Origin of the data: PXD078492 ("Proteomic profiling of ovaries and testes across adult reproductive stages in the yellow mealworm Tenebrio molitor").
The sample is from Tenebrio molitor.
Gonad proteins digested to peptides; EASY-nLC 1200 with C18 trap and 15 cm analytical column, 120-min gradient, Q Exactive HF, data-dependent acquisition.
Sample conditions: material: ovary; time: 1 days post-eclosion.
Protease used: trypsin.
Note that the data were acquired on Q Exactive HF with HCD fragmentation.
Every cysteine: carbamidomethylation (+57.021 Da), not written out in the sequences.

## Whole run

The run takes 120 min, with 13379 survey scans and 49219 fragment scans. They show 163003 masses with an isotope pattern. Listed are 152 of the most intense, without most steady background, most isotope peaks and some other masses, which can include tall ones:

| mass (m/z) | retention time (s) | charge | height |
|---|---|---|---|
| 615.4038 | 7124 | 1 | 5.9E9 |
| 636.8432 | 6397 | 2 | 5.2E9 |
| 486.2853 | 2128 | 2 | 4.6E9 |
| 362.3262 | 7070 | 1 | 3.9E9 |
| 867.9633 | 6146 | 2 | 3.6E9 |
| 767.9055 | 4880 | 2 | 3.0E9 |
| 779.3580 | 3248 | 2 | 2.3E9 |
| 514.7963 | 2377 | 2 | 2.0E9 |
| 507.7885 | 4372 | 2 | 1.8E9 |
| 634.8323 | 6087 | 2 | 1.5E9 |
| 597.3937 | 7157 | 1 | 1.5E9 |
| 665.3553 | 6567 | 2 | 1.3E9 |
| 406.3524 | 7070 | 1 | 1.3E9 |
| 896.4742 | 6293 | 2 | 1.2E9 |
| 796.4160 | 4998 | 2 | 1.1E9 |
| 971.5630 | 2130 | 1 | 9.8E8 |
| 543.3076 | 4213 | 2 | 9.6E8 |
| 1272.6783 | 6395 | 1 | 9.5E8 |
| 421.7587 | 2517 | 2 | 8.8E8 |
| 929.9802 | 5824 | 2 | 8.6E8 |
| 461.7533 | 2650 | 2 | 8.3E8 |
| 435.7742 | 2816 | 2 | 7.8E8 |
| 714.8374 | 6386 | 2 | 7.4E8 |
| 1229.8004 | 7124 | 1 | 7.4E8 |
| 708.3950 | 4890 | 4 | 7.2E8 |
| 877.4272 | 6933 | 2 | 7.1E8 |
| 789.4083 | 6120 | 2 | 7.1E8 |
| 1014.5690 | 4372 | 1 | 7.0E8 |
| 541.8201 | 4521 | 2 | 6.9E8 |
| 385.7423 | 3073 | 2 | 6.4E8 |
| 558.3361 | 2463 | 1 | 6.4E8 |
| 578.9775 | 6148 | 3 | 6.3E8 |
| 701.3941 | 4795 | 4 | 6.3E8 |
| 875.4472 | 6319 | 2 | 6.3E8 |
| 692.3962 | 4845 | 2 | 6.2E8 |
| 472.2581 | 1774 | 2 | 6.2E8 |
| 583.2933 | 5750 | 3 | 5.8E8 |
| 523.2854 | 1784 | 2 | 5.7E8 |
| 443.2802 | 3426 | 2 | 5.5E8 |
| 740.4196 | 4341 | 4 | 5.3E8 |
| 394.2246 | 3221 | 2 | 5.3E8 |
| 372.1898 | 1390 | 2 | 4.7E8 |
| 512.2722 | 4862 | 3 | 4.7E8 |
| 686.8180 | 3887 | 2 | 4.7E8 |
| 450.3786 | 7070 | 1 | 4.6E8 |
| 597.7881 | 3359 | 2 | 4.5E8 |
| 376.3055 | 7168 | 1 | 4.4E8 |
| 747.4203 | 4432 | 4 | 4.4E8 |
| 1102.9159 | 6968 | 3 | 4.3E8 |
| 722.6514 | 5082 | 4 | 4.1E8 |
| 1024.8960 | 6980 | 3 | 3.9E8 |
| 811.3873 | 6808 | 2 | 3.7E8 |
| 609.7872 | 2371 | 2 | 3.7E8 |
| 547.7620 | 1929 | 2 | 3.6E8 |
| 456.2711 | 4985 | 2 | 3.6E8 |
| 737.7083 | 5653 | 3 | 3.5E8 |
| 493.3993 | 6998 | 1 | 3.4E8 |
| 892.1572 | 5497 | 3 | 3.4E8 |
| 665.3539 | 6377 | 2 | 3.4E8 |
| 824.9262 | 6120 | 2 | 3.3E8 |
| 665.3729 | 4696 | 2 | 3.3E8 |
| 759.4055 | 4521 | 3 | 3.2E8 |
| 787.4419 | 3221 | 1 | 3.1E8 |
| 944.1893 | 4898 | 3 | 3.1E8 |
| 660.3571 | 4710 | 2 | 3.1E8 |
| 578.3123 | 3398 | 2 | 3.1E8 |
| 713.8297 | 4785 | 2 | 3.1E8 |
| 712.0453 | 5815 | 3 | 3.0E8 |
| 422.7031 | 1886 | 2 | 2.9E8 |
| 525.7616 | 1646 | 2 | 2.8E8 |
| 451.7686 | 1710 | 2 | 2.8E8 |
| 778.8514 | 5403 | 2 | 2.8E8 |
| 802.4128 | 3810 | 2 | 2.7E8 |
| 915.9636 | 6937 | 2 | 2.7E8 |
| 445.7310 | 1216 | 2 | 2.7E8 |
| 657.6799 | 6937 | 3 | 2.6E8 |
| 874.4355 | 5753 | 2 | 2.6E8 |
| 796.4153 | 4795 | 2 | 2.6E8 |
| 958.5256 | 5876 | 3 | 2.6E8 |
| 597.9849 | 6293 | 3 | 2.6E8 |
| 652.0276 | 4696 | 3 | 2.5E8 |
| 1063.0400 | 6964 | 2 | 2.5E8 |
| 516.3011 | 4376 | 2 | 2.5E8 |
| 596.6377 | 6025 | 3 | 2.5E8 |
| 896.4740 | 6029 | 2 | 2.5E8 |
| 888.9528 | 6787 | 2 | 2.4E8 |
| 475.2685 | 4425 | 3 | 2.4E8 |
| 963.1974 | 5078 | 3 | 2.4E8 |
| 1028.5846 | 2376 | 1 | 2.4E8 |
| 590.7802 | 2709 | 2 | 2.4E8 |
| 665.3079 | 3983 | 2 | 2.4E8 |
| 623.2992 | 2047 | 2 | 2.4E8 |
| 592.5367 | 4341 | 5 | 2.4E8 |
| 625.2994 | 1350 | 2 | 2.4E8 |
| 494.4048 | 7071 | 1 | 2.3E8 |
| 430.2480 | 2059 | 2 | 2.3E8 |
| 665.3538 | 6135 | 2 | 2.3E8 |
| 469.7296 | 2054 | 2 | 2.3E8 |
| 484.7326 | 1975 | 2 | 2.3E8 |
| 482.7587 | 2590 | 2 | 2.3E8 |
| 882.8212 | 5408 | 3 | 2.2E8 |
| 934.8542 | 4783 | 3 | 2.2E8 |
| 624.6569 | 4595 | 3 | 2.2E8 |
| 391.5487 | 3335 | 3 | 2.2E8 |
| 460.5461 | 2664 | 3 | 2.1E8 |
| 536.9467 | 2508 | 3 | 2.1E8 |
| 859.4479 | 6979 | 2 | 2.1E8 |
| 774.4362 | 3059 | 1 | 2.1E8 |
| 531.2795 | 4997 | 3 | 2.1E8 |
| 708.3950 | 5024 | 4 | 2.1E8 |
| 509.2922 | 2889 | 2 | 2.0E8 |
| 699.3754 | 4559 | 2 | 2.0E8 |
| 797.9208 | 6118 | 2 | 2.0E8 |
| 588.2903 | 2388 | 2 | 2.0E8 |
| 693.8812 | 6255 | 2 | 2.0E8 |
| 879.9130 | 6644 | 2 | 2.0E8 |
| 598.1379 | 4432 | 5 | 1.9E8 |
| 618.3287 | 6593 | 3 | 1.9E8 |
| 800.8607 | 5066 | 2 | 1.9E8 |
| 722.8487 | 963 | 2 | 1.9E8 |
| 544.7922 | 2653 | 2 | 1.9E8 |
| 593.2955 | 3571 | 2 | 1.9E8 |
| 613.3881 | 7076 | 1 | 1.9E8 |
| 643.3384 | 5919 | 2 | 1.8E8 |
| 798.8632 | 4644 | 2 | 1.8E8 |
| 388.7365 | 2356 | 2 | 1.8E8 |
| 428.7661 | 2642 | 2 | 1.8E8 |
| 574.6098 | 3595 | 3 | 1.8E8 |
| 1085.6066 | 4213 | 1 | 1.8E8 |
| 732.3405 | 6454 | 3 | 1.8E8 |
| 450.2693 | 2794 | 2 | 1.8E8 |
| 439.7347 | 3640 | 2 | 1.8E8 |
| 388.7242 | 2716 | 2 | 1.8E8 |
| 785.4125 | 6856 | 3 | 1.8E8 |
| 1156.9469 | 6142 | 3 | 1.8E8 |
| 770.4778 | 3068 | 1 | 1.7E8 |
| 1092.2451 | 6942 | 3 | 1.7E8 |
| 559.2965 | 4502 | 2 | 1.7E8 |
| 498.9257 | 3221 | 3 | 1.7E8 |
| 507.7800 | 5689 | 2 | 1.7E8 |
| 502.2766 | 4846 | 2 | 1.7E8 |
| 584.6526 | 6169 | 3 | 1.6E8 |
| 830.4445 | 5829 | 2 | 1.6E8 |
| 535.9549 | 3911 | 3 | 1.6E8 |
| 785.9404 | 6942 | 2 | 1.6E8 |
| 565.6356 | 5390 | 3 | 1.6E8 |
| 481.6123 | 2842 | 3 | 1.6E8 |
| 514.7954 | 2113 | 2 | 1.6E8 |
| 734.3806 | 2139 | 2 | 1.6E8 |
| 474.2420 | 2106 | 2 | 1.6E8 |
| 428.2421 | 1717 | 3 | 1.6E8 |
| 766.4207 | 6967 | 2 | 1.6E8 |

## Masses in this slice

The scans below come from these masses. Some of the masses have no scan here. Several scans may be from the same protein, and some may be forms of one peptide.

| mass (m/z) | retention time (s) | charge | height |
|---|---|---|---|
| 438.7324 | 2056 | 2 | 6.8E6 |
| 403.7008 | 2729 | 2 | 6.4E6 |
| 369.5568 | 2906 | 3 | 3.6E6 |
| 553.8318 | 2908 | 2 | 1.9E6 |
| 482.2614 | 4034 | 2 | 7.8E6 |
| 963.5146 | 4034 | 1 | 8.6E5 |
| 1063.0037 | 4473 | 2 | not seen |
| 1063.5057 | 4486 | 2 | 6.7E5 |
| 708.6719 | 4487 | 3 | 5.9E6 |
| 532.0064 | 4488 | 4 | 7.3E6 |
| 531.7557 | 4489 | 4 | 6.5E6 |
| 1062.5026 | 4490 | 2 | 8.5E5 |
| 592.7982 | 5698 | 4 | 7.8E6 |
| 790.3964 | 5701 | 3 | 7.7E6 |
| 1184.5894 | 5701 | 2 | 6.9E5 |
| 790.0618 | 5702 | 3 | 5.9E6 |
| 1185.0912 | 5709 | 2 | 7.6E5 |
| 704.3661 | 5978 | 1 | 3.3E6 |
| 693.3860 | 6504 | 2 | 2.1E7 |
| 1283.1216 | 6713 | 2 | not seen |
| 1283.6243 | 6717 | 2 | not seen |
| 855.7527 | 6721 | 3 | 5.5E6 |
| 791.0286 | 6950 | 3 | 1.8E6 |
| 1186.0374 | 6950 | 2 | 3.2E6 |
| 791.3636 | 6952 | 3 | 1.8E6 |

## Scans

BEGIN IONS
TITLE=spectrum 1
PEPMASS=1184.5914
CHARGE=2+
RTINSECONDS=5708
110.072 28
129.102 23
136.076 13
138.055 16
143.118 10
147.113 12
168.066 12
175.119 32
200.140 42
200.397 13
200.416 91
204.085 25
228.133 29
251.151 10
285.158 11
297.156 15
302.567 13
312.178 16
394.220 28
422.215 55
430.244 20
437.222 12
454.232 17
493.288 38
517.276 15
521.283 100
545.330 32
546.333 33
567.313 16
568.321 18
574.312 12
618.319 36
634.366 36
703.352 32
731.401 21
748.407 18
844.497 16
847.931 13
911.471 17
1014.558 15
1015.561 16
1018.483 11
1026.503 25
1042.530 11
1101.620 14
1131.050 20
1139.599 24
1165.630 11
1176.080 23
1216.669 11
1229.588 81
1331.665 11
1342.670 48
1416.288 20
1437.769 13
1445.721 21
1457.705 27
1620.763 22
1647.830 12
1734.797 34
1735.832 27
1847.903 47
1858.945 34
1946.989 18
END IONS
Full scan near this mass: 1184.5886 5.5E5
Candidates:
1. GVQHVINYDLPNSIDEYVHR, 0.99
Protein: RNA helicase (GEV33_005288, A0A8J6HPY2)
Explained peaks: imm(H) (110.072), a2 (129.102), imm(Y) (136.076), y1 (175.119), int VQ-CO (200.140), int VQ (228.133), b3 (285.158), y2 (312.178), y3-NH3 (394.220), b4 (422.215), a5 (493.288), b5 (521.283), y4 (574.312), b6 (634.366), y5 (703.352), b7 (748.407), b8 (911.471), y8 (1018.483), b9 (1026.503), y17++ (1042.530), b10 (1139.599), prec-NH3++ (1176.080), y10 (1229.588), y11 (1342.670), y12 (1457.705), y13 (1620.763), b15-H2O (1647.830), y14 (1734.797), y15 (1847.903), y16 (1946.989)

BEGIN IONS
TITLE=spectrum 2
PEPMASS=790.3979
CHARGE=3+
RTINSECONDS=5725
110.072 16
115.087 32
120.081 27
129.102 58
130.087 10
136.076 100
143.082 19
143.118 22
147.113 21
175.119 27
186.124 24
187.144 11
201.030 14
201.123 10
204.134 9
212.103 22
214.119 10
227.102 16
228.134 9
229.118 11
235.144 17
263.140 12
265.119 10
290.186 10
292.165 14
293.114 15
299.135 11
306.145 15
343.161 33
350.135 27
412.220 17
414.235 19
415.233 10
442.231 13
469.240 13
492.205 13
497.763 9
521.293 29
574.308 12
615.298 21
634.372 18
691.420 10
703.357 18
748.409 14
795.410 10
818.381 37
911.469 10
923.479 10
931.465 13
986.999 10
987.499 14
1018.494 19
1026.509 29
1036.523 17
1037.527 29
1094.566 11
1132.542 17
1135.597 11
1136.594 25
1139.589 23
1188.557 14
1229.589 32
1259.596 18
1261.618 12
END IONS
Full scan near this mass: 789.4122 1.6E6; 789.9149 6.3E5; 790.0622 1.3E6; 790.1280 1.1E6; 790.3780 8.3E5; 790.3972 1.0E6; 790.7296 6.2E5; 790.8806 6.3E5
Candidates:
1. GVQHVINYDLPNSIDEYVHR via the M+1 peak, 0.99
Protein: RNA helicase (GEV33_005288, A0A8J6HPY2)
Explained peaks: imm(H) (110.072), a2 (129.102), imm(Y) (136.076), y1 (175.119), int SI (201.123), int PN (212.103), int VQ (228.134), int DL (229.118), int YV-CO (235.144), int YV (263.140), int EY-CO (265.119), int EY (293.114), int PNS (299.135), int LPNS (412.220), b5 (521.293), y4 (574.308), y10++ (615.298), b6 (634.372), y5 (703.357), b7 (748.409), y6 (818.381), b8 (911.469), y7 (931.465), y8 (1018.494), b9 (1026.509), y9 (1132.542), b10 (1139.589), y10 (1229.589)

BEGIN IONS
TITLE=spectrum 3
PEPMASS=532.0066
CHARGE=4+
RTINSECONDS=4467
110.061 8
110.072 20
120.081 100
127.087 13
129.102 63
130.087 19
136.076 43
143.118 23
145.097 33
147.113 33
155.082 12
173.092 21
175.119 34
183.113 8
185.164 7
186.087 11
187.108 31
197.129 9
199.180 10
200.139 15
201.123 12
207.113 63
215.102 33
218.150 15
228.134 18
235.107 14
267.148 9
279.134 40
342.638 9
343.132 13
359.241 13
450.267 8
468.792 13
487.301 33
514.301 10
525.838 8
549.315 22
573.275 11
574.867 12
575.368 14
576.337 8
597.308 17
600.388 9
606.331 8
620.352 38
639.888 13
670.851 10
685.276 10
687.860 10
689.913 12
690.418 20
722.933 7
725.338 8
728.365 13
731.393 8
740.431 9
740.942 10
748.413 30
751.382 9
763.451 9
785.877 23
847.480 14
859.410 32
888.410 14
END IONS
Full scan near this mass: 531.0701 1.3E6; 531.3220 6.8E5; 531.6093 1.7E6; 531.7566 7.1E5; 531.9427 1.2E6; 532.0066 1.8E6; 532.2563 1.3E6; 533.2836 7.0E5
Candidates:
1. ATSFFDDEHDRNLASSLAK via the M+1 peak, 0.99
Protein: RNA helicase (GEV33_005288, A0A8J6HPY2)
Explained peaks: imm(H) (110.072), imm(F) (120.081), y1-H2O (129.102), y1-NH3 (130.087), a2 (145.097), y1 (147.113), b2-H2O (155.082), b2 (173.092), y2-H2O (200.139), y2-NH3 (201.123), y2 (218.150), y15+++ (573.275), y6 (576.337), y11++ (606.331), y12++ (670.851), y13++ (728.365), y14++ (785.877), y15++ (859.410)

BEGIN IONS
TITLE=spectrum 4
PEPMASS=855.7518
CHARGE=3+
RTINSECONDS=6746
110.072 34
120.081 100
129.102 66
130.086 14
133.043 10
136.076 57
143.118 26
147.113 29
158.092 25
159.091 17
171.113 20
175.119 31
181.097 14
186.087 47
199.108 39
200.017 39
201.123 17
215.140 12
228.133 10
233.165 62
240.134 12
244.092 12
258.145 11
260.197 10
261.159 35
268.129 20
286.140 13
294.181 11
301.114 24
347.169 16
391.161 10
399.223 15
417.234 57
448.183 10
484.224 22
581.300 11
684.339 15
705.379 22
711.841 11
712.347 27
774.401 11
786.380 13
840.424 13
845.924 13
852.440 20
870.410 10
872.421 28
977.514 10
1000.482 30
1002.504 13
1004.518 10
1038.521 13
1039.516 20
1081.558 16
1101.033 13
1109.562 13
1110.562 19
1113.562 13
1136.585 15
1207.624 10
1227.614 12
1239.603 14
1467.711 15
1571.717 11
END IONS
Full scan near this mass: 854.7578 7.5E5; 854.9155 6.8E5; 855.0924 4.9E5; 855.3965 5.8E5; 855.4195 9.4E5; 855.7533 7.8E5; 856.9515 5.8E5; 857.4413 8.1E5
Candidates:
1. NADFLATFLSEQNIQSTSIHGDR via the M+1 peak, 0.99
Protein: RNA helicase (GEV33_005288, A0A8J6HPY2)
Explained peaks: imm(H) (110.072), imm(F) (120.081), a2 (158.092), y1 (175.119), b2 (186.087), b3 (301.114), y3 (347.169), b4 (448.183), y4 (484.224), y6 (684.339), y14++ (786.380), y8 (872.421), y9 (1000.482), y18++ (1002.504), b20-NH3++ (1101.033), b20++ (1109.562), y10 (1113.562), y11 (1227.614), y13-NH3 (1467.711), y14 (1571.717)

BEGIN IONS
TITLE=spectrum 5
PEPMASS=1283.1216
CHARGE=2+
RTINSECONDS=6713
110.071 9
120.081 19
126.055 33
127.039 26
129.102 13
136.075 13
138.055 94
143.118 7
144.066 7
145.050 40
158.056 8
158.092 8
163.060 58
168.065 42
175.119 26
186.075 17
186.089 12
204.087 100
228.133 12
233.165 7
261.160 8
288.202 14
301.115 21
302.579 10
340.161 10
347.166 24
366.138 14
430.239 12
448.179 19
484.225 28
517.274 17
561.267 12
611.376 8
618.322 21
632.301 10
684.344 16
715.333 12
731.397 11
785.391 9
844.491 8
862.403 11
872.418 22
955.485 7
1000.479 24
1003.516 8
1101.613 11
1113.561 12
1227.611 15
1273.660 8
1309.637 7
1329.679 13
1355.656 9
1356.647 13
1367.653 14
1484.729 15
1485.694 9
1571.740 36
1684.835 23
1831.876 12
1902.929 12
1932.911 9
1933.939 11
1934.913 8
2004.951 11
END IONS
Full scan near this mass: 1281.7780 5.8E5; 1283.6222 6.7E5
Candidates:
1. NADFLATFLSEQNIQSTSIHGDR via the M+1 peak, 0.99
Protein: RNA helicase (GEV33_005288, A0A8J6HPY2)
Explained peaks: imm(H) (110.071), imm(F) (120.081), a2 (158.092), y1 (175.119), b2 (186.089), b3 (301.115), y3 (347.166), b4 (448.179), y4 (484.225), b5 (561.267), b6 (632.301), y6 (684.344), b7-H2O (715.333), y7 (785.391), b8-H2O (862.403), y8 (872.418), y9 (1000.479), y10 (1113.561), y11 (1227.611), y12 (1355.656), y13 (1484.729), y14 (1571.740), y15 (1684.835), y16 (1831.876), y17 (1932.911)

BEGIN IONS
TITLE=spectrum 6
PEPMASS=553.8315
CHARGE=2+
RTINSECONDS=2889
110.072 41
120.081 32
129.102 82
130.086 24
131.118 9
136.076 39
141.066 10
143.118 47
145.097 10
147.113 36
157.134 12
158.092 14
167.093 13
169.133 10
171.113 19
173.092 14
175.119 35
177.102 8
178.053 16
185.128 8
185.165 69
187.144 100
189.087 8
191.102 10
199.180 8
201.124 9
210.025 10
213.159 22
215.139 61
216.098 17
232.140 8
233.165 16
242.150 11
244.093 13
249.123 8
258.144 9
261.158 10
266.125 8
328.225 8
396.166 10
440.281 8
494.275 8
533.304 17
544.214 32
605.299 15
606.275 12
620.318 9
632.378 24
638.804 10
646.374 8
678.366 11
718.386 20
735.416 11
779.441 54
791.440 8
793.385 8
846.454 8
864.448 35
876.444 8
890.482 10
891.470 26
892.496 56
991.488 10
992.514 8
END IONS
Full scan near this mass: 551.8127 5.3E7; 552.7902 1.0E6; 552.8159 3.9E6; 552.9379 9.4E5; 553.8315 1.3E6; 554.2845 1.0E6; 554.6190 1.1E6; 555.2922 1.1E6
Candidates:
1. TLIFVETKR, 0.95
Protein: RNA helicase (GEV33_005288, A0A8J6HPY2)
Explained peaks: imm(F) (120.081), y1-NH3 (158.092), y1 (175.119), a2 (187.144), b2 (215.139), b3 (328.225), y4 (533.304), y5 (632.378), y6 (779.441)

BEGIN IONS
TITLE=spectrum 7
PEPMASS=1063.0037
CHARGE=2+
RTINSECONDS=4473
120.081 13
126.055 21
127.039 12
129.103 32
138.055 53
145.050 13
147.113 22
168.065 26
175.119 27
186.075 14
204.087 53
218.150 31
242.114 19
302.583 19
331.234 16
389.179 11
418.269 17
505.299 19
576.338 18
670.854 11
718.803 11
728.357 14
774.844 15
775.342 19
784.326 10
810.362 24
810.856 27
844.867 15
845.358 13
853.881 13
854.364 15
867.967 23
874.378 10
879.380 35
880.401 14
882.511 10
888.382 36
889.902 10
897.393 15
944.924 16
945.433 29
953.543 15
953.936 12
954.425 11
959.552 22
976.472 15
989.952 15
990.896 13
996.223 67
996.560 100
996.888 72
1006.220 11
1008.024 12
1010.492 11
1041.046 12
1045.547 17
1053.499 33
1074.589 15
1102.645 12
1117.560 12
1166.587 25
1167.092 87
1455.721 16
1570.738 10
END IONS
Candidates:
1. ATSFFDDEHDRNLASSLAK via the M+1 peak, 0.99
Protein: RNA helicase (GEV33_005288, A0A8J6HPY2)
Explained peaks: imm(F) (120.081), y1-H2O (129.103), y1 (147.113), y2 (218.150), b3-H2O (242.114), y3 (331.234), b4-H2O (389.179), y4 (418.269), y5 (505.299), y6 (576.338), y12++ (670.854), y13++ (728.357), b13++ (774.844), b13++ isotope (775.342), b7 (784.326), b14++ (810.362), b15-H2O++ (844.867), b15-NH3++ (845.358), b15++ (853.881), b16-H2O++ (888.382), b16++ (897.393), b17-H2O++ (944.924), b17-NH3++ (945.433), b17++ (953.936), y9 (959.552), y17++ (976.472), prec-H2O++ (1053.499), y10 (1074.589), y13 (1455.721), y14 (1570.738)

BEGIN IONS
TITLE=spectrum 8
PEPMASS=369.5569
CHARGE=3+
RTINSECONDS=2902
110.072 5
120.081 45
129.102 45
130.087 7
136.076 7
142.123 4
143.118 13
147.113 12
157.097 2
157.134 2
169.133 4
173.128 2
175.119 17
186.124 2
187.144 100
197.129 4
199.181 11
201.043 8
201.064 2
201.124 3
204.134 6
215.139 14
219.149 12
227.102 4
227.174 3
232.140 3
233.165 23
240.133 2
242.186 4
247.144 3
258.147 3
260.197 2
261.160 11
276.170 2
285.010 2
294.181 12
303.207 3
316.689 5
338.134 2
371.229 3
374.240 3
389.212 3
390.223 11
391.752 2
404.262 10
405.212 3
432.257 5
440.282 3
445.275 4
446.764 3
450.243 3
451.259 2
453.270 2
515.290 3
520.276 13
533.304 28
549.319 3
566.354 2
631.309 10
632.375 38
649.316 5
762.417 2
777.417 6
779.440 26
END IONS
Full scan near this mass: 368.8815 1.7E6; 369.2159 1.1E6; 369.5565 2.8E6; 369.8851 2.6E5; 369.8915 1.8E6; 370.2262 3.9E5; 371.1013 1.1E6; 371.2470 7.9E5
Same neutral mass as scan 6, in a different charge state and at about the same time. Shared peaks include scan 6's b2, y1, y4, y5 and y6.
Candidates:
1. TLIFVETKR, 0.99
Protein: RNA helicase (GEV33_005288, A0A8J6HPY2)
Explained peaks: imm(F) (120.081), y1 (175.119), a2 (187.144), b2-H2O (197.129), int LI-CO (199.181), b2 (215.139), int FV-CO (219.149), int LI (227.174), int IF-CO (233.165), int FV (247.144), y4-H2O++ (258.147), int IF (261.160), y5++ (316.689), y6++ (390.223), y3 (404.262), y7++ (446.764), y4-H2O (515.290), y4 (533.304), y5 (632.375), y6-NH3 (762.417), y6 (779.440)

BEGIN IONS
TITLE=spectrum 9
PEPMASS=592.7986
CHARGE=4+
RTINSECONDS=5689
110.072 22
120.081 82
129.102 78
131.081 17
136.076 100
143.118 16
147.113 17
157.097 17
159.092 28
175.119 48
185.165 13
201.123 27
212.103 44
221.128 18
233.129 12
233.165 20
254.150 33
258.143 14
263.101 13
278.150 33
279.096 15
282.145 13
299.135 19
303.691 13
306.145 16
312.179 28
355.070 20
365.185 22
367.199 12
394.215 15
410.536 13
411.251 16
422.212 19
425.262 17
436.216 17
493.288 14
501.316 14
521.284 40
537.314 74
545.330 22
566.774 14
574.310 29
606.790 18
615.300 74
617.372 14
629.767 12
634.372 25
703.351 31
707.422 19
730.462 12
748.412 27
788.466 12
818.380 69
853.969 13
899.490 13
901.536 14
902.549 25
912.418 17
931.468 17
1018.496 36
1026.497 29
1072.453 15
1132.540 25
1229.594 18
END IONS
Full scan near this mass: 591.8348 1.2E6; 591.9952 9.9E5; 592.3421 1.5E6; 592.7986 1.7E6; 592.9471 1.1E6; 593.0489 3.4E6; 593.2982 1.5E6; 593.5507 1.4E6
Same neutral mass as scan 1, in a different charge state and at about the same time. The peaks in common include that scan's b7, b9, y1, y2, y4, y5, y8 and y10.
Candidates:
1. GVQHVINYDLPNSIDEYVHR, 0.99
Protein: RNA helicase (GEV33_005288, A0A8J6HPY2)
Explained peaks: imm(H) (110.072), a2 (129.102), imm(Y) (136.076), b2 (157.097), y1 (175.119), int SI (201.123), int PN (212.103), int YD (279.096), int PNS (299.135), y2 (312.179), y10+++ (410.536), y3 (411.251), b4 (422.212), a5 (493.288), b5 (521.284), y9++ (566.774), y4 (574.310), y10-NH3++ (606.790), y10++ (615.300), b6 (634.372), y5 (703.351), b7 (748.412), y6 (818.380), y7 (931.468), y8 (1018.496), b9 (1026.497), y9 (1132.540), y10 (1229.594)

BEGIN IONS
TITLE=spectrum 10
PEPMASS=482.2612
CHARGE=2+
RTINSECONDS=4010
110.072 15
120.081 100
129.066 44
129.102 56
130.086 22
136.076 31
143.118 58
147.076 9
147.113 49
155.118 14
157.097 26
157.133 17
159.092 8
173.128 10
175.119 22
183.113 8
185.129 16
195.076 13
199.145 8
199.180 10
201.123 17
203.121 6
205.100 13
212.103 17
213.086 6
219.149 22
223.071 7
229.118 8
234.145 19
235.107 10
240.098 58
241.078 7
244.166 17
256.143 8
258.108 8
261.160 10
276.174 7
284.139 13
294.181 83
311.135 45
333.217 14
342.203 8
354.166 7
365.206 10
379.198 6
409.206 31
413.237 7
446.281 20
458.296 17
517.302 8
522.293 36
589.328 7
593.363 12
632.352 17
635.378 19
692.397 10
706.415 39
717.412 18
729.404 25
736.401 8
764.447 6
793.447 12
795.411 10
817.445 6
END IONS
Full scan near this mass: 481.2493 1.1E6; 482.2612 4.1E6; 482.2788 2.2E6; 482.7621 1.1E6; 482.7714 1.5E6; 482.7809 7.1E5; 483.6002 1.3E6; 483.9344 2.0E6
Candidates:
1. EQALLDFK, 0.99
Protein: RNA helicase (GEV33_005288, A0A8J6HPY2)
Explained peaks: imm(F) (120.081), y1-H2O (129.102), y1-NH3 (130.086), y1 (147.113), b2-H2O (240.098), b2 (258.108), y2 (294.181), b3-H2O (311.135), int LLD (342.203), y3 (409.206), int ALLD (413.237), y4 (522.293), y5 (635.378), y6 (706.415), y7-NH3 (817.445)

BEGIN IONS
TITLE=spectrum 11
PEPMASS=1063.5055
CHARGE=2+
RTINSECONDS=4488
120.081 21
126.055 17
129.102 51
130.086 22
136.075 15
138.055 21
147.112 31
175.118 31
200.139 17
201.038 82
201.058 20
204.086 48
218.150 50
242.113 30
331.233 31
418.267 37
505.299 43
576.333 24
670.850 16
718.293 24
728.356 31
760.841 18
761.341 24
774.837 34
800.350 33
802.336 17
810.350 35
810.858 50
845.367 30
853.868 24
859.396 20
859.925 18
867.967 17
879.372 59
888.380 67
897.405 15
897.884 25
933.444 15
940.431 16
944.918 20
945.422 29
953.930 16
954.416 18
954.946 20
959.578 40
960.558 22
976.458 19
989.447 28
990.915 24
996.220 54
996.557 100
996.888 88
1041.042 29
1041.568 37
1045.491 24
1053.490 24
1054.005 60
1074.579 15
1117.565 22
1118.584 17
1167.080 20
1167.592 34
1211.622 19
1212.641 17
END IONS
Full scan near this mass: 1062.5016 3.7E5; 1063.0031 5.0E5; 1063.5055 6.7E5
Candidates:
1. ATSFFDDEHDRNLASSLAK via the M+2 peak, 0.99
Protein: RNA helicase (GEV33_005288, A0A8J6HPY2)
Explained peaks: imm(F) (120.081), y1-H2O (129.102), y1-NH3 (130.086), y1 (147.112), y2-H2O (200.139), y2 (218.150), b3-H2O (242.113), y3 (331.233), y4 (418.267), y5 (505.299), y6 (576.333), y12++ (670.850), b12++ (718.293), y13++ (728.356), b13++ (774.837), b14++ (810.350), b14++ isotope (810.858), b15-NH3++ (845.367), b15++ (853.868), y15++ (859.396), b16-H2O++ (888.380), b16++ (897.405), b17-H2O++ (944.918), b17-NH3++ (945.422), b17++ (953.930), y9 (959.578), y17++ (976.458), b18++ (989.447), prec-H2O++ (1053.490), prec-NH3++ (1054.005), y10 (1074.579)

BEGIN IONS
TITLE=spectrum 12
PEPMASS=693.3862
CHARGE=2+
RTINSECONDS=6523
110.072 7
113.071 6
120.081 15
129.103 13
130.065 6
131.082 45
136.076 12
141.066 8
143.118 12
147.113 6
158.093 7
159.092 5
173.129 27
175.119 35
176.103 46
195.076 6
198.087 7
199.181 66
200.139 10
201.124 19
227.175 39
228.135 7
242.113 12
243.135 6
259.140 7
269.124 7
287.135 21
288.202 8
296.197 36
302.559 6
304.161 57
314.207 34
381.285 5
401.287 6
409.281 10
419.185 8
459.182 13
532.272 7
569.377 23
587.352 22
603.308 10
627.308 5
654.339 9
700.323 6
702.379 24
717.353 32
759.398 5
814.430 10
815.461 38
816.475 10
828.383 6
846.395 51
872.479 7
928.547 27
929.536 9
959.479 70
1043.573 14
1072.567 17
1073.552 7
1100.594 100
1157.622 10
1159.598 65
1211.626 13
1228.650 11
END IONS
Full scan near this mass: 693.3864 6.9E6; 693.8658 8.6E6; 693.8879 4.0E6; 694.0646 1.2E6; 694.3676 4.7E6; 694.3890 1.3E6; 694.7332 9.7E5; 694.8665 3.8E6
Candidates:
1. LLSILENALDER, 0.99
Protein: RNA helicase (GEV33_005288, A0A8J6HPY2)
Explained peaks: y1-NH3 (158.093), int LS-CO (173.129), y1 (175.119), a2 (199.181), int LS (201.124), b2 (227.175), int LE (243.135), y2-NH3 (287.135), b3-H2O (296.197), y2 (304.161), b3 (314.207), b4-H2O (409.281), y3 (419.185), y4 (532.272), y5 (603.308), y6-NH3 (700.323), y6 (717.353), y7-H2O (828.383), y7 (846.395), y8 (959.479), y9 (1072.567), y10 (1159.598)

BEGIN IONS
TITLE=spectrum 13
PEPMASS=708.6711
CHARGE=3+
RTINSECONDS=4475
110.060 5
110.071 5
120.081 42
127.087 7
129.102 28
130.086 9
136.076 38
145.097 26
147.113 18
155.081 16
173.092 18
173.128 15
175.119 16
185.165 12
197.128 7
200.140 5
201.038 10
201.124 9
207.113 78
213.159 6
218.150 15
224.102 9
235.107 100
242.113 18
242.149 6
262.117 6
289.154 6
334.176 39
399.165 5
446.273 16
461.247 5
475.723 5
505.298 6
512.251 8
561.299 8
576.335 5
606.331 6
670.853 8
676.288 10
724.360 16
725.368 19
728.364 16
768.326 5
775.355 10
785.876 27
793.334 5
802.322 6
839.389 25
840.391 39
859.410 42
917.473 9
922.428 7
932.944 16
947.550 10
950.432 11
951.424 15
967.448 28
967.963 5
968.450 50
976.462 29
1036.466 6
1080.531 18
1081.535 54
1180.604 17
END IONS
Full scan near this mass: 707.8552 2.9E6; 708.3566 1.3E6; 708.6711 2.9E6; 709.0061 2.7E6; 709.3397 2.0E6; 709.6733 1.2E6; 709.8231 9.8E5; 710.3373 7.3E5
Candidates:
1. ATSFFDDEHDRNLASSLAK, 0.99
Protein: RNA helicase (GEV33_005288, A0A8J6HPY2)
Explained peaks: imm(H) (110.071), imm(F) (120.081), y1-H2O (129.102), y1-NH3 (130.086), a2 (145.097), y1 (147.113), b2-H2O (155.081), b2 (173.092), y2-H2O (200.140), y2-NH3 (201.124), y2 (218.150), b3-H2O (242.113), y5 (505.298), y6 (576.335), y11++ (606.331), y12++ (670.853), y13++ (728.364), y14++ (785.876), y15++ (859.410), y16++ (932.944), y17-H2O++ (967.448), y17++ (976.462)

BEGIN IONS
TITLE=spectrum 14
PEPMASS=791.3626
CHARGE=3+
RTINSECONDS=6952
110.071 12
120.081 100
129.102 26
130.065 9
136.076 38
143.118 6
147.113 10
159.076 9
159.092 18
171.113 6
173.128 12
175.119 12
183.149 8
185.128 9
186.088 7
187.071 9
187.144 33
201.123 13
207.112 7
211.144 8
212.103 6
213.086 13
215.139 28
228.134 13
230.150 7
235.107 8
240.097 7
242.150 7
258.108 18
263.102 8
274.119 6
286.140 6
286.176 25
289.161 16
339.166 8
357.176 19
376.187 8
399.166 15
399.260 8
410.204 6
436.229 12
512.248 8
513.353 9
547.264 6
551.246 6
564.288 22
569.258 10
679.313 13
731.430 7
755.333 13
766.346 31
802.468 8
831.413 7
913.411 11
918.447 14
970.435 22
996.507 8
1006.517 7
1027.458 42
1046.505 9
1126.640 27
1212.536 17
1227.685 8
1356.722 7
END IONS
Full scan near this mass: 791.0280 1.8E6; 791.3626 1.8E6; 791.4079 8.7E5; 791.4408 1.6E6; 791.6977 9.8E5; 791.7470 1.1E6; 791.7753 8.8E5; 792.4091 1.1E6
Candidates:
1. QEVPDWLGSFGQGGFSDQFGGR via the M+1 peak, 0.99
Protein: RNA helicase (GEV33_005288, A0A8J6HPY2)
Explained peaks: imm(F) (120.081), int LG-CO (143.118), imm(W) (159.092), int LG (171.113), y1 (175.119), int GQ (186.088), int SF-CO (207.112), int PD (213.086), int SF (235.107), b2-H2O (240.097), b2 (258.108), y3 (289.161), b3-H2O (339.166), b3 (357.176), int PDW (399.166), y4 (436.229), int PDWL (512.248), y5-NH3 (547.264), b5-H2O (551.246), y5 (564.288), b5 (569.258), y6 (679.313), b6 (755.333), y7 (766.346), y8 (913.411), y9 (970.435), y10 (1027.458), y12 (1212.536)

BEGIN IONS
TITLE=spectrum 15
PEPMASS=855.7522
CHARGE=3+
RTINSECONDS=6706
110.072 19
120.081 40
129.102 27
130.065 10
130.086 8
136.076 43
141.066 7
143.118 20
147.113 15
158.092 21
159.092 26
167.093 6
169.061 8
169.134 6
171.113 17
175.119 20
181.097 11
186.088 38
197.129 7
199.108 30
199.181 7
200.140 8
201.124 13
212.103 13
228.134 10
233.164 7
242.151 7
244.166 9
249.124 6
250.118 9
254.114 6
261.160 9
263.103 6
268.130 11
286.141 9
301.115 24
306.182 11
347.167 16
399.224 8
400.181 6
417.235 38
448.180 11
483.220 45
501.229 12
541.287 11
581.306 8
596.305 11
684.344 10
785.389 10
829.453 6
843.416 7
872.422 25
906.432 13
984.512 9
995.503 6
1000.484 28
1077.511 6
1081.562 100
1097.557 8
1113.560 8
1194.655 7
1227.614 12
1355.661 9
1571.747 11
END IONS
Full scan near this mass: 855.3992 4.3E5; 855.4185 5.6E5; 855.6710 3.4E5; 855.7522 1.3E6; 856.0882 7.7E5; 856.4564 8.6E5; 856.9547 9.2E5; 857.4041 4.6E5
Candidates:
1. NADFLATFLSEQNIQSTSIHGDR via the M+1 peak, 0.99
Protein: RNA helicase (GEV33_005288, A0A8J6HPY2)
Explained peaks: imm(H) (110.072), imm(F) (120.081), a2 (158.092), b2-NH3 (169.061), y1 (175.119), b2 (186.088), b3 (301.115), y3 (347.167), b4 (448.180), y6 (684.344), y7 (785.389), y8 (872.422), y9 (1000.484), y10 (1113.560), y11 (1227.614), y12 (1355.661), y14 (1571.747)

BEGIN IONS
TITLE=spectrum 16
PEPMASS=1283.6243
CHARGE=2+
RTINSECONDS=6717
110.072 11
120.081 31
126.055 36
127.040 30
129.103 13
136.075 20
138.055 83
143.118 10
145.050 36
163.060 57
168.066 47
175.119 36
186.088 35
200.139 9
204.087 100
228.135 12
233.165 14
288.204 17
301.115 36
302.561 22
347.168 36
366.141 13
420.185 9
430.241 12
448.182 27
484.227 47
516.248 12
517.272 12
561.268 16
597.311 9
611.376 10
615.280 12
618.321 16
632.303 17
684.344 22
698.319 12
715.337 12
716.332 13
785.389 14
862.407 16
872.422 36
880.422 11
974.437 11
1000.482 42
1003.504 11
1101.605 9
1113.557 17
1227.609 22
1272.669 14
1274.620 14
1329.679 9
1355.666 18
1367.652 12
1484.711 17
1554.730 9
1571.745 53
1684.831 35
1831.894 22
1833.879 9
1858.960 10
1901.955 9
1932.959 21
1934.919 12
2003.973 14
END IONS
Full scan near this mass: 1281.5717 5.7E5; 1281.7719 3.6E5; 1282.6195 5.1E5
Candidates:
1. NADFLATFLSEQNIQSTSIHGDR via the M+2 peak, 0.99
Protein: RNA helicase (GEV33_005288, A0A8J6HPY2)
Explained peaks: imm(H) (110.072), imm(F) (120.081), y1 (175.119), b2 (186.088), int NI-CO (200.139), int NI (228.135), b3 (301.115), y3 (347.168), a4 (420.185), b4 (448.182), y4 (484.227), b5 (561.268), y5 (597.311), b6-NH3 (615.280), b6 (632.303), y6 (684.344), b7-H2O (715.337), b7-NH3 (716.332), y7 (785.389), b8-H2O (862.407), y8 (872.422), b8 (880.422), y9 (1000.482), y10 (1113.557), y11 (1227.609), y12 (1355.666), y13 (1484.711), y14-NH3 (1554.730), y14 (1571.745), y15 (1684.831), y16 (1831.894), y17 (1932.959), y18 (2003.973)

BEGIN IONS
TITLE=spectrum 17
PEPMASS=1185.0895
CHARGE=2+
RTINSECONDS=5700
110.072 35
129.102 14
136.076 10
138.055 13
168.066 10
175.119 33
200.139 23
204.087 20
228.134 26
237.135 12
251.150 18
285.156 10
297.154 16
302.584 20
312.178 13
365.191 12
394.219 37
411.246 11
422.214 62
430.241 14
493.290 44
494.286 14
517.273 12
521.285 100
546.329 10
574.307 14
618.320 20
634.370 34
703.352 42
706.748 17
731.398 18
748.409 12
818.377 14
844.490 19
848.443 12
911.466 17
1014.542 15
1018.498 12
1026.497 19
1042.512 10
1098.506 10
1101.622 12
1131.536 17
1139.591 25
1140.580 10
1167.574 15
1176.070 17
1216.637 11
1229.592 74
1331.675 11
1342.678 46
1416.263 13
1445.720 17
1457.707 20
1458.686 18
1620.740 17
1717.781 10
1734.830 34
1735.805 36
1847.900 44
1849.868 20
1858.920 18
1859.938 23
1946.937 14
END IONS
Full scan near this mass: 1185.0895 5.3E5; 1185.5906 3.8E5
Candidates:
1. GVQHVINYDLPNSIDEYVHR via the M+1 peak, 0.99
Protein: RNA helicase (GEV33_005288, A0A8J6HPY2)
Explained peaks: imm(H) (110.072), a2 (129.102), imm(Y) (136.076), y1 (175.119), int VQ-CO (200.139), int VQ (228.134), int HV (237.135), b3 (285.156), y2 (312.178), int VQH (365.191), y3-NH3 (394.219), y3 (411.246), b4 (422.214), a5 (493.290), b5 (521.285), y4 (574.307), b6 (634.370), y5 (703.352), b7 (748.409), y6 (818.377), b8 (911.466), y8 (1018.498), b9 (1026.497), y17++ (1042.512), b10 (1139.591), prec-NH3++ (1176.070), y10 (1229.592), y11 (1342.678), y12 (1457.707), y13 (1620.740), y14-NH3 (1717.781), y14 (1734.830), y15 (1847.900), y16 (1946.937)

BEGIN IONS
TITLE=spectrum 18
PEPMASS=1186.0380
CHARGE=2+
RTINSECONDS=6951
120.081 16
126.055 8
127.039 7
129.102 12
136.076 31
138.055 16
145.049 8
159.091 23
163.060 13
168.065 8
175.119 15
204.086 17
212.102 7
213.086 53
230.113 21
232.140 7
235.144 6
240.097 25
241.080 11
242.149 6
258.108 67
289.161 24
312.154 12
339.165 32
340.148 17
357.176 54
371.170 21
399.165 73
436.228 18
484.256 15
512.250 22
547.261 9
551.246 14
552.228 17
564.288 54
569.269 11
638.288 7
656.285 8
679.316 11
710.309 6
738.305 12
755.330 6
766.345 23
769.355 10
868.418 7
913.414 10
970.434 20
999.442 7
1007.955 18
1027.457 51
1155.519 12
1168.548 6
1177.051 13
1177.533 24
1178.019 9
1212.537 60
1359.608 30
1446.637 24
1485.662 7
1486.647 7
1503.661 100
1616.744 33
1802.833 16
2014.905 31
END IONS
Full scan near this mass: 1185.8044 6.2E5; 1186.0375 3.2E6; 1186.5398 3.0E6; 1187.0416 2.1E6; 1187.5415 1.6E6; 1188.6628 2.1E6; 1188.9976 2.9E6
Candidates:
1. QEVPDWLGSFGQGGFSDQFGGR, 0.99
Protein: RNA helicase (GEV33_005288, A0A8J6HPY2)
Explained peaks: imm(F) (120.081), imm(W) (159.091), y1 (175.119), int PD (213.086), a2 (230.113), y2 (232.140), b2-H2O (240.097), b2-NH3 (241.080), b2 (258.108), y3 (289.161), int VPD (312.154), b3-H2O (339.165), b3-NH3 (340.148), b3 (357.176), int PDW (399.165), y4 (436.228), int PDWL (512.250), y5-NH3 (547.261), b5-H2O (551.246), b5-NH3 (552.228), y5 (564.288), int PDWLG (569.269), y6 (679.316), b6-NH3 (738.305), b6 (755.330), y7 (766.345), b7 (868.418), y8 (913.414), y9 (970.434), y19-NH3++ (999.442), y19++ (1007.955), y10 (1027.457), y11 (1155.519), prec-NH3++ (1177.533), y12 (1212.537), y13 (1359.608), y14 (1446.637), y15 (1503.661), y16 (1616.744), y17 (1802.833), y19 (2014.905)

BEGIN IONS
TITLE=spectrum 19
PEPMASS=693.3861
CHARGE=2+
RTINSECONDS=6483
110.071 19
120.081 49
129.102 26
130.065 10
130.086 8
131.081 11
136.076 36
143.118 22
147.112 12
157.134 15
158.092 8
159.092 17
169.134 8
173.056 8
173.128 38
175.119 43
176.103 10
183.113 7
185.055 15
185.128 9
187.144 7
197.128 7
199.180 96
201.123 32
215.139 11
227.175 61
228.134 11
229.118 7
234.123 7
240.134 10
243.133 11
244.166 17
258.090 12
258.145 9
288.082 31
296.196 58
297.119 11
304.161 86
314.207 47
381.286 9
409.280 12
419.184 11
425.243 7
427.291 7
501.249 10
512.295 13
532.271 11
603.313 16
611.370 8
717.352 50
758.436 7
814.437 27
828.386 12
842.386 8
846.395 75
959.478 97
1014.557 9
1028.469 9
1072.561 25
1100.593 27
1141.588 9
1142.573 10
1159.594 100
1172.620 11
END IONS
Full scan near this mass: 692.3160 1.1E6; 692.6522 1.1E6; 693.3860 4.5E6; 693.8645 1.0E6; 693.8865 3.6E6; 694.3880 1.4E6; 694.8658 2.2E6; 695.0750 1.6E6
Same precursor as scan 12. Shared peaks include scan 12's y3, y4, y5, y6, y7, y8, y9 and y10.
Candidates:
1. LLSILENALDER, 0.99
Protein: RNA helicase (GEV33_005288, A0A8J6HPY2)
Explained peaks: int AL-CO (157.134), y1-NH3 (158.092), int LS-CO (173.128), y1 (175.119), int LS-H2O (183.113), int AL (185.128), a2 (199.180), int LS (201.123), int LE-CO (215.139), b2 (227.175), int LD (229.118), int LE (243.133), b3-H2O (296.196), y2 (304.161), b3 (314.207), b4-H2O (409.280), y3 (419.184), b4 (427.291), y4 (532.271), y5 (603.313), y6 (717.352), y7-H2O (828.386), y7 (846.395), y8 (959.478), y9 (1072.561), y10-H2O (1141.588), y10-NH3 (1142.573), y10 (1159.594)

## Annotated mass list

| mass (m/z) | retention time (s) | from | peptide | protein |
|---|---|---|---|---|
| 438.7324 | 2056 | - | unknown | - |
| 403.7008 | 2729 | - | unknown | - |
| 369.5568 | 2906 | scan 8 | TLIFVETKR | RNA helicase (A0A8J6HPY2) |
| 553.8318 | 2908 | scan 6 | TLIFVETKR | RNA helicase (A0A8J6HPY2) |
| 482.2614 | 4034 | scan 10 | EQALLDFK | RNA helicase (A0A8J6HPY2) |
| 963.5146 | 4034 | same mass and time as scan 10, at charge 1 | EQALLDFK | RNA helicase (A0A8J6HPY2) |
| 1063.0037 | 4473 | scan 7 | ATSFFDDEHDRNLASSLAK via the M+1 peak | RNA helicase (A0A8J6HPY2) |
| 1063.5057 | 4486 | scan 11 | ATSFFDDEHDRNLASSLAK via the M+2 peak | RNA helicase (A0A8J6HPY2) |
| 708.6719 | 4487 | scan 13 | ATSFFDDEHDRNLASSLAK | RNA helicase (A0A8J6HPY2) |
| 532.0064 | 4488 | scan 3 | ATSFFDDEHDRNLASSLAK via the M+1 peak | RNA helicase (A0A8J6HPY2) |
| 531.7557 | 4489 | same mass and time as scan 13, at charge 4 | ATSFFDDEHDRNLASSLAK | RNA helicase (A0A8J6HPY2) |
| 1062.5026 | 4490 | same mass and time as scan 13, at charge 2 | ATSFFDDEHDRNLASSLAK | RNA helicase (A0A8J6HPY2) |
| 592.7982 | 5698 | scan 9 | GVQHVINYDLPNSIDEYVHR | RNA helicase (A0A8J6HPY2) |
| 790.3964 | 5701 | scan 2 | GVQHVINYDLPNSIDEYVHR via the M+1 peak | RNA helicase (A0A8J6HPY2) |
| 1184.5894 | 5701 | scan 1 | GVQHVINYDLPNSIDEYVHR | RNA helicase (A0A8J6HPY2) |
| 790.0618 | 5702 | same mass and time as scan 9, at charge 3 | GVQHVINYDLPNSIDEYVHR | RNA helicase (A0A8J6HPY2) |
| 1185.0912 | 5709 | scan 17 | GVQHVINYDLPNSIDEYVHR via the M+1 peak | RNA helicase (A0A8J6HPY2) |
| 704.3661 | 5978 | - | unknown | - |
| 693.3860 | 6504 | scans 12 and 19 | LLSILENALDER | RNA helicase (A0A8J6HPY2) |
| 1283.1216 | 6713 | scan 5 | NADFLATFLSEQNIQSTSIHGDR via the M+1 peak | RNA helicase (A0A8J6HPY2) |
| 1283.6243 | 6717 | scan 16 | NADFLATFLSEQNIQSTSIHGDR via the M+2 peak | RNA helicase (A0A8J6HPY2) |
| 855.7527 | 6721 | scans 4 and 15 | NADFLATFLSEQNIQSTSIHGDR via the M+1 peak | RNA helicase (A0A8J6HPY2) |
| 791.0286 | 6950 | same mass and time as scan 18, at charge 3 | QEVPDWLGSFGQGGFSDQFGGR | RNA helicase (A0A8J6HPY2) |
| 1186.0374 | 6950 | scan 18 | QEVPDWLGSFGQGGFSDQFGGR | RNA helicase (A0A8J6HPY2) |
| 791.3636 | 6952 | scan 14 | QEVPDWLGSFGQGGFSDQFGGR via the M+1 peak | RNA helicase (A0A8J6HPY2) |

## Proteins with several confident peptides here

- Scans 1, 2, 3, 4, 5, 6, 7, 8, 9, 10, 11, 12, 13, 14, 15, 16, 17, 18 and 19: 7 peptides of RNA helicase (GEV33_005288, A0A8J6HPY2). These scans cover residues 52-95, 101-108, 129-148, 161-179 and 186-207 of its 220 residues.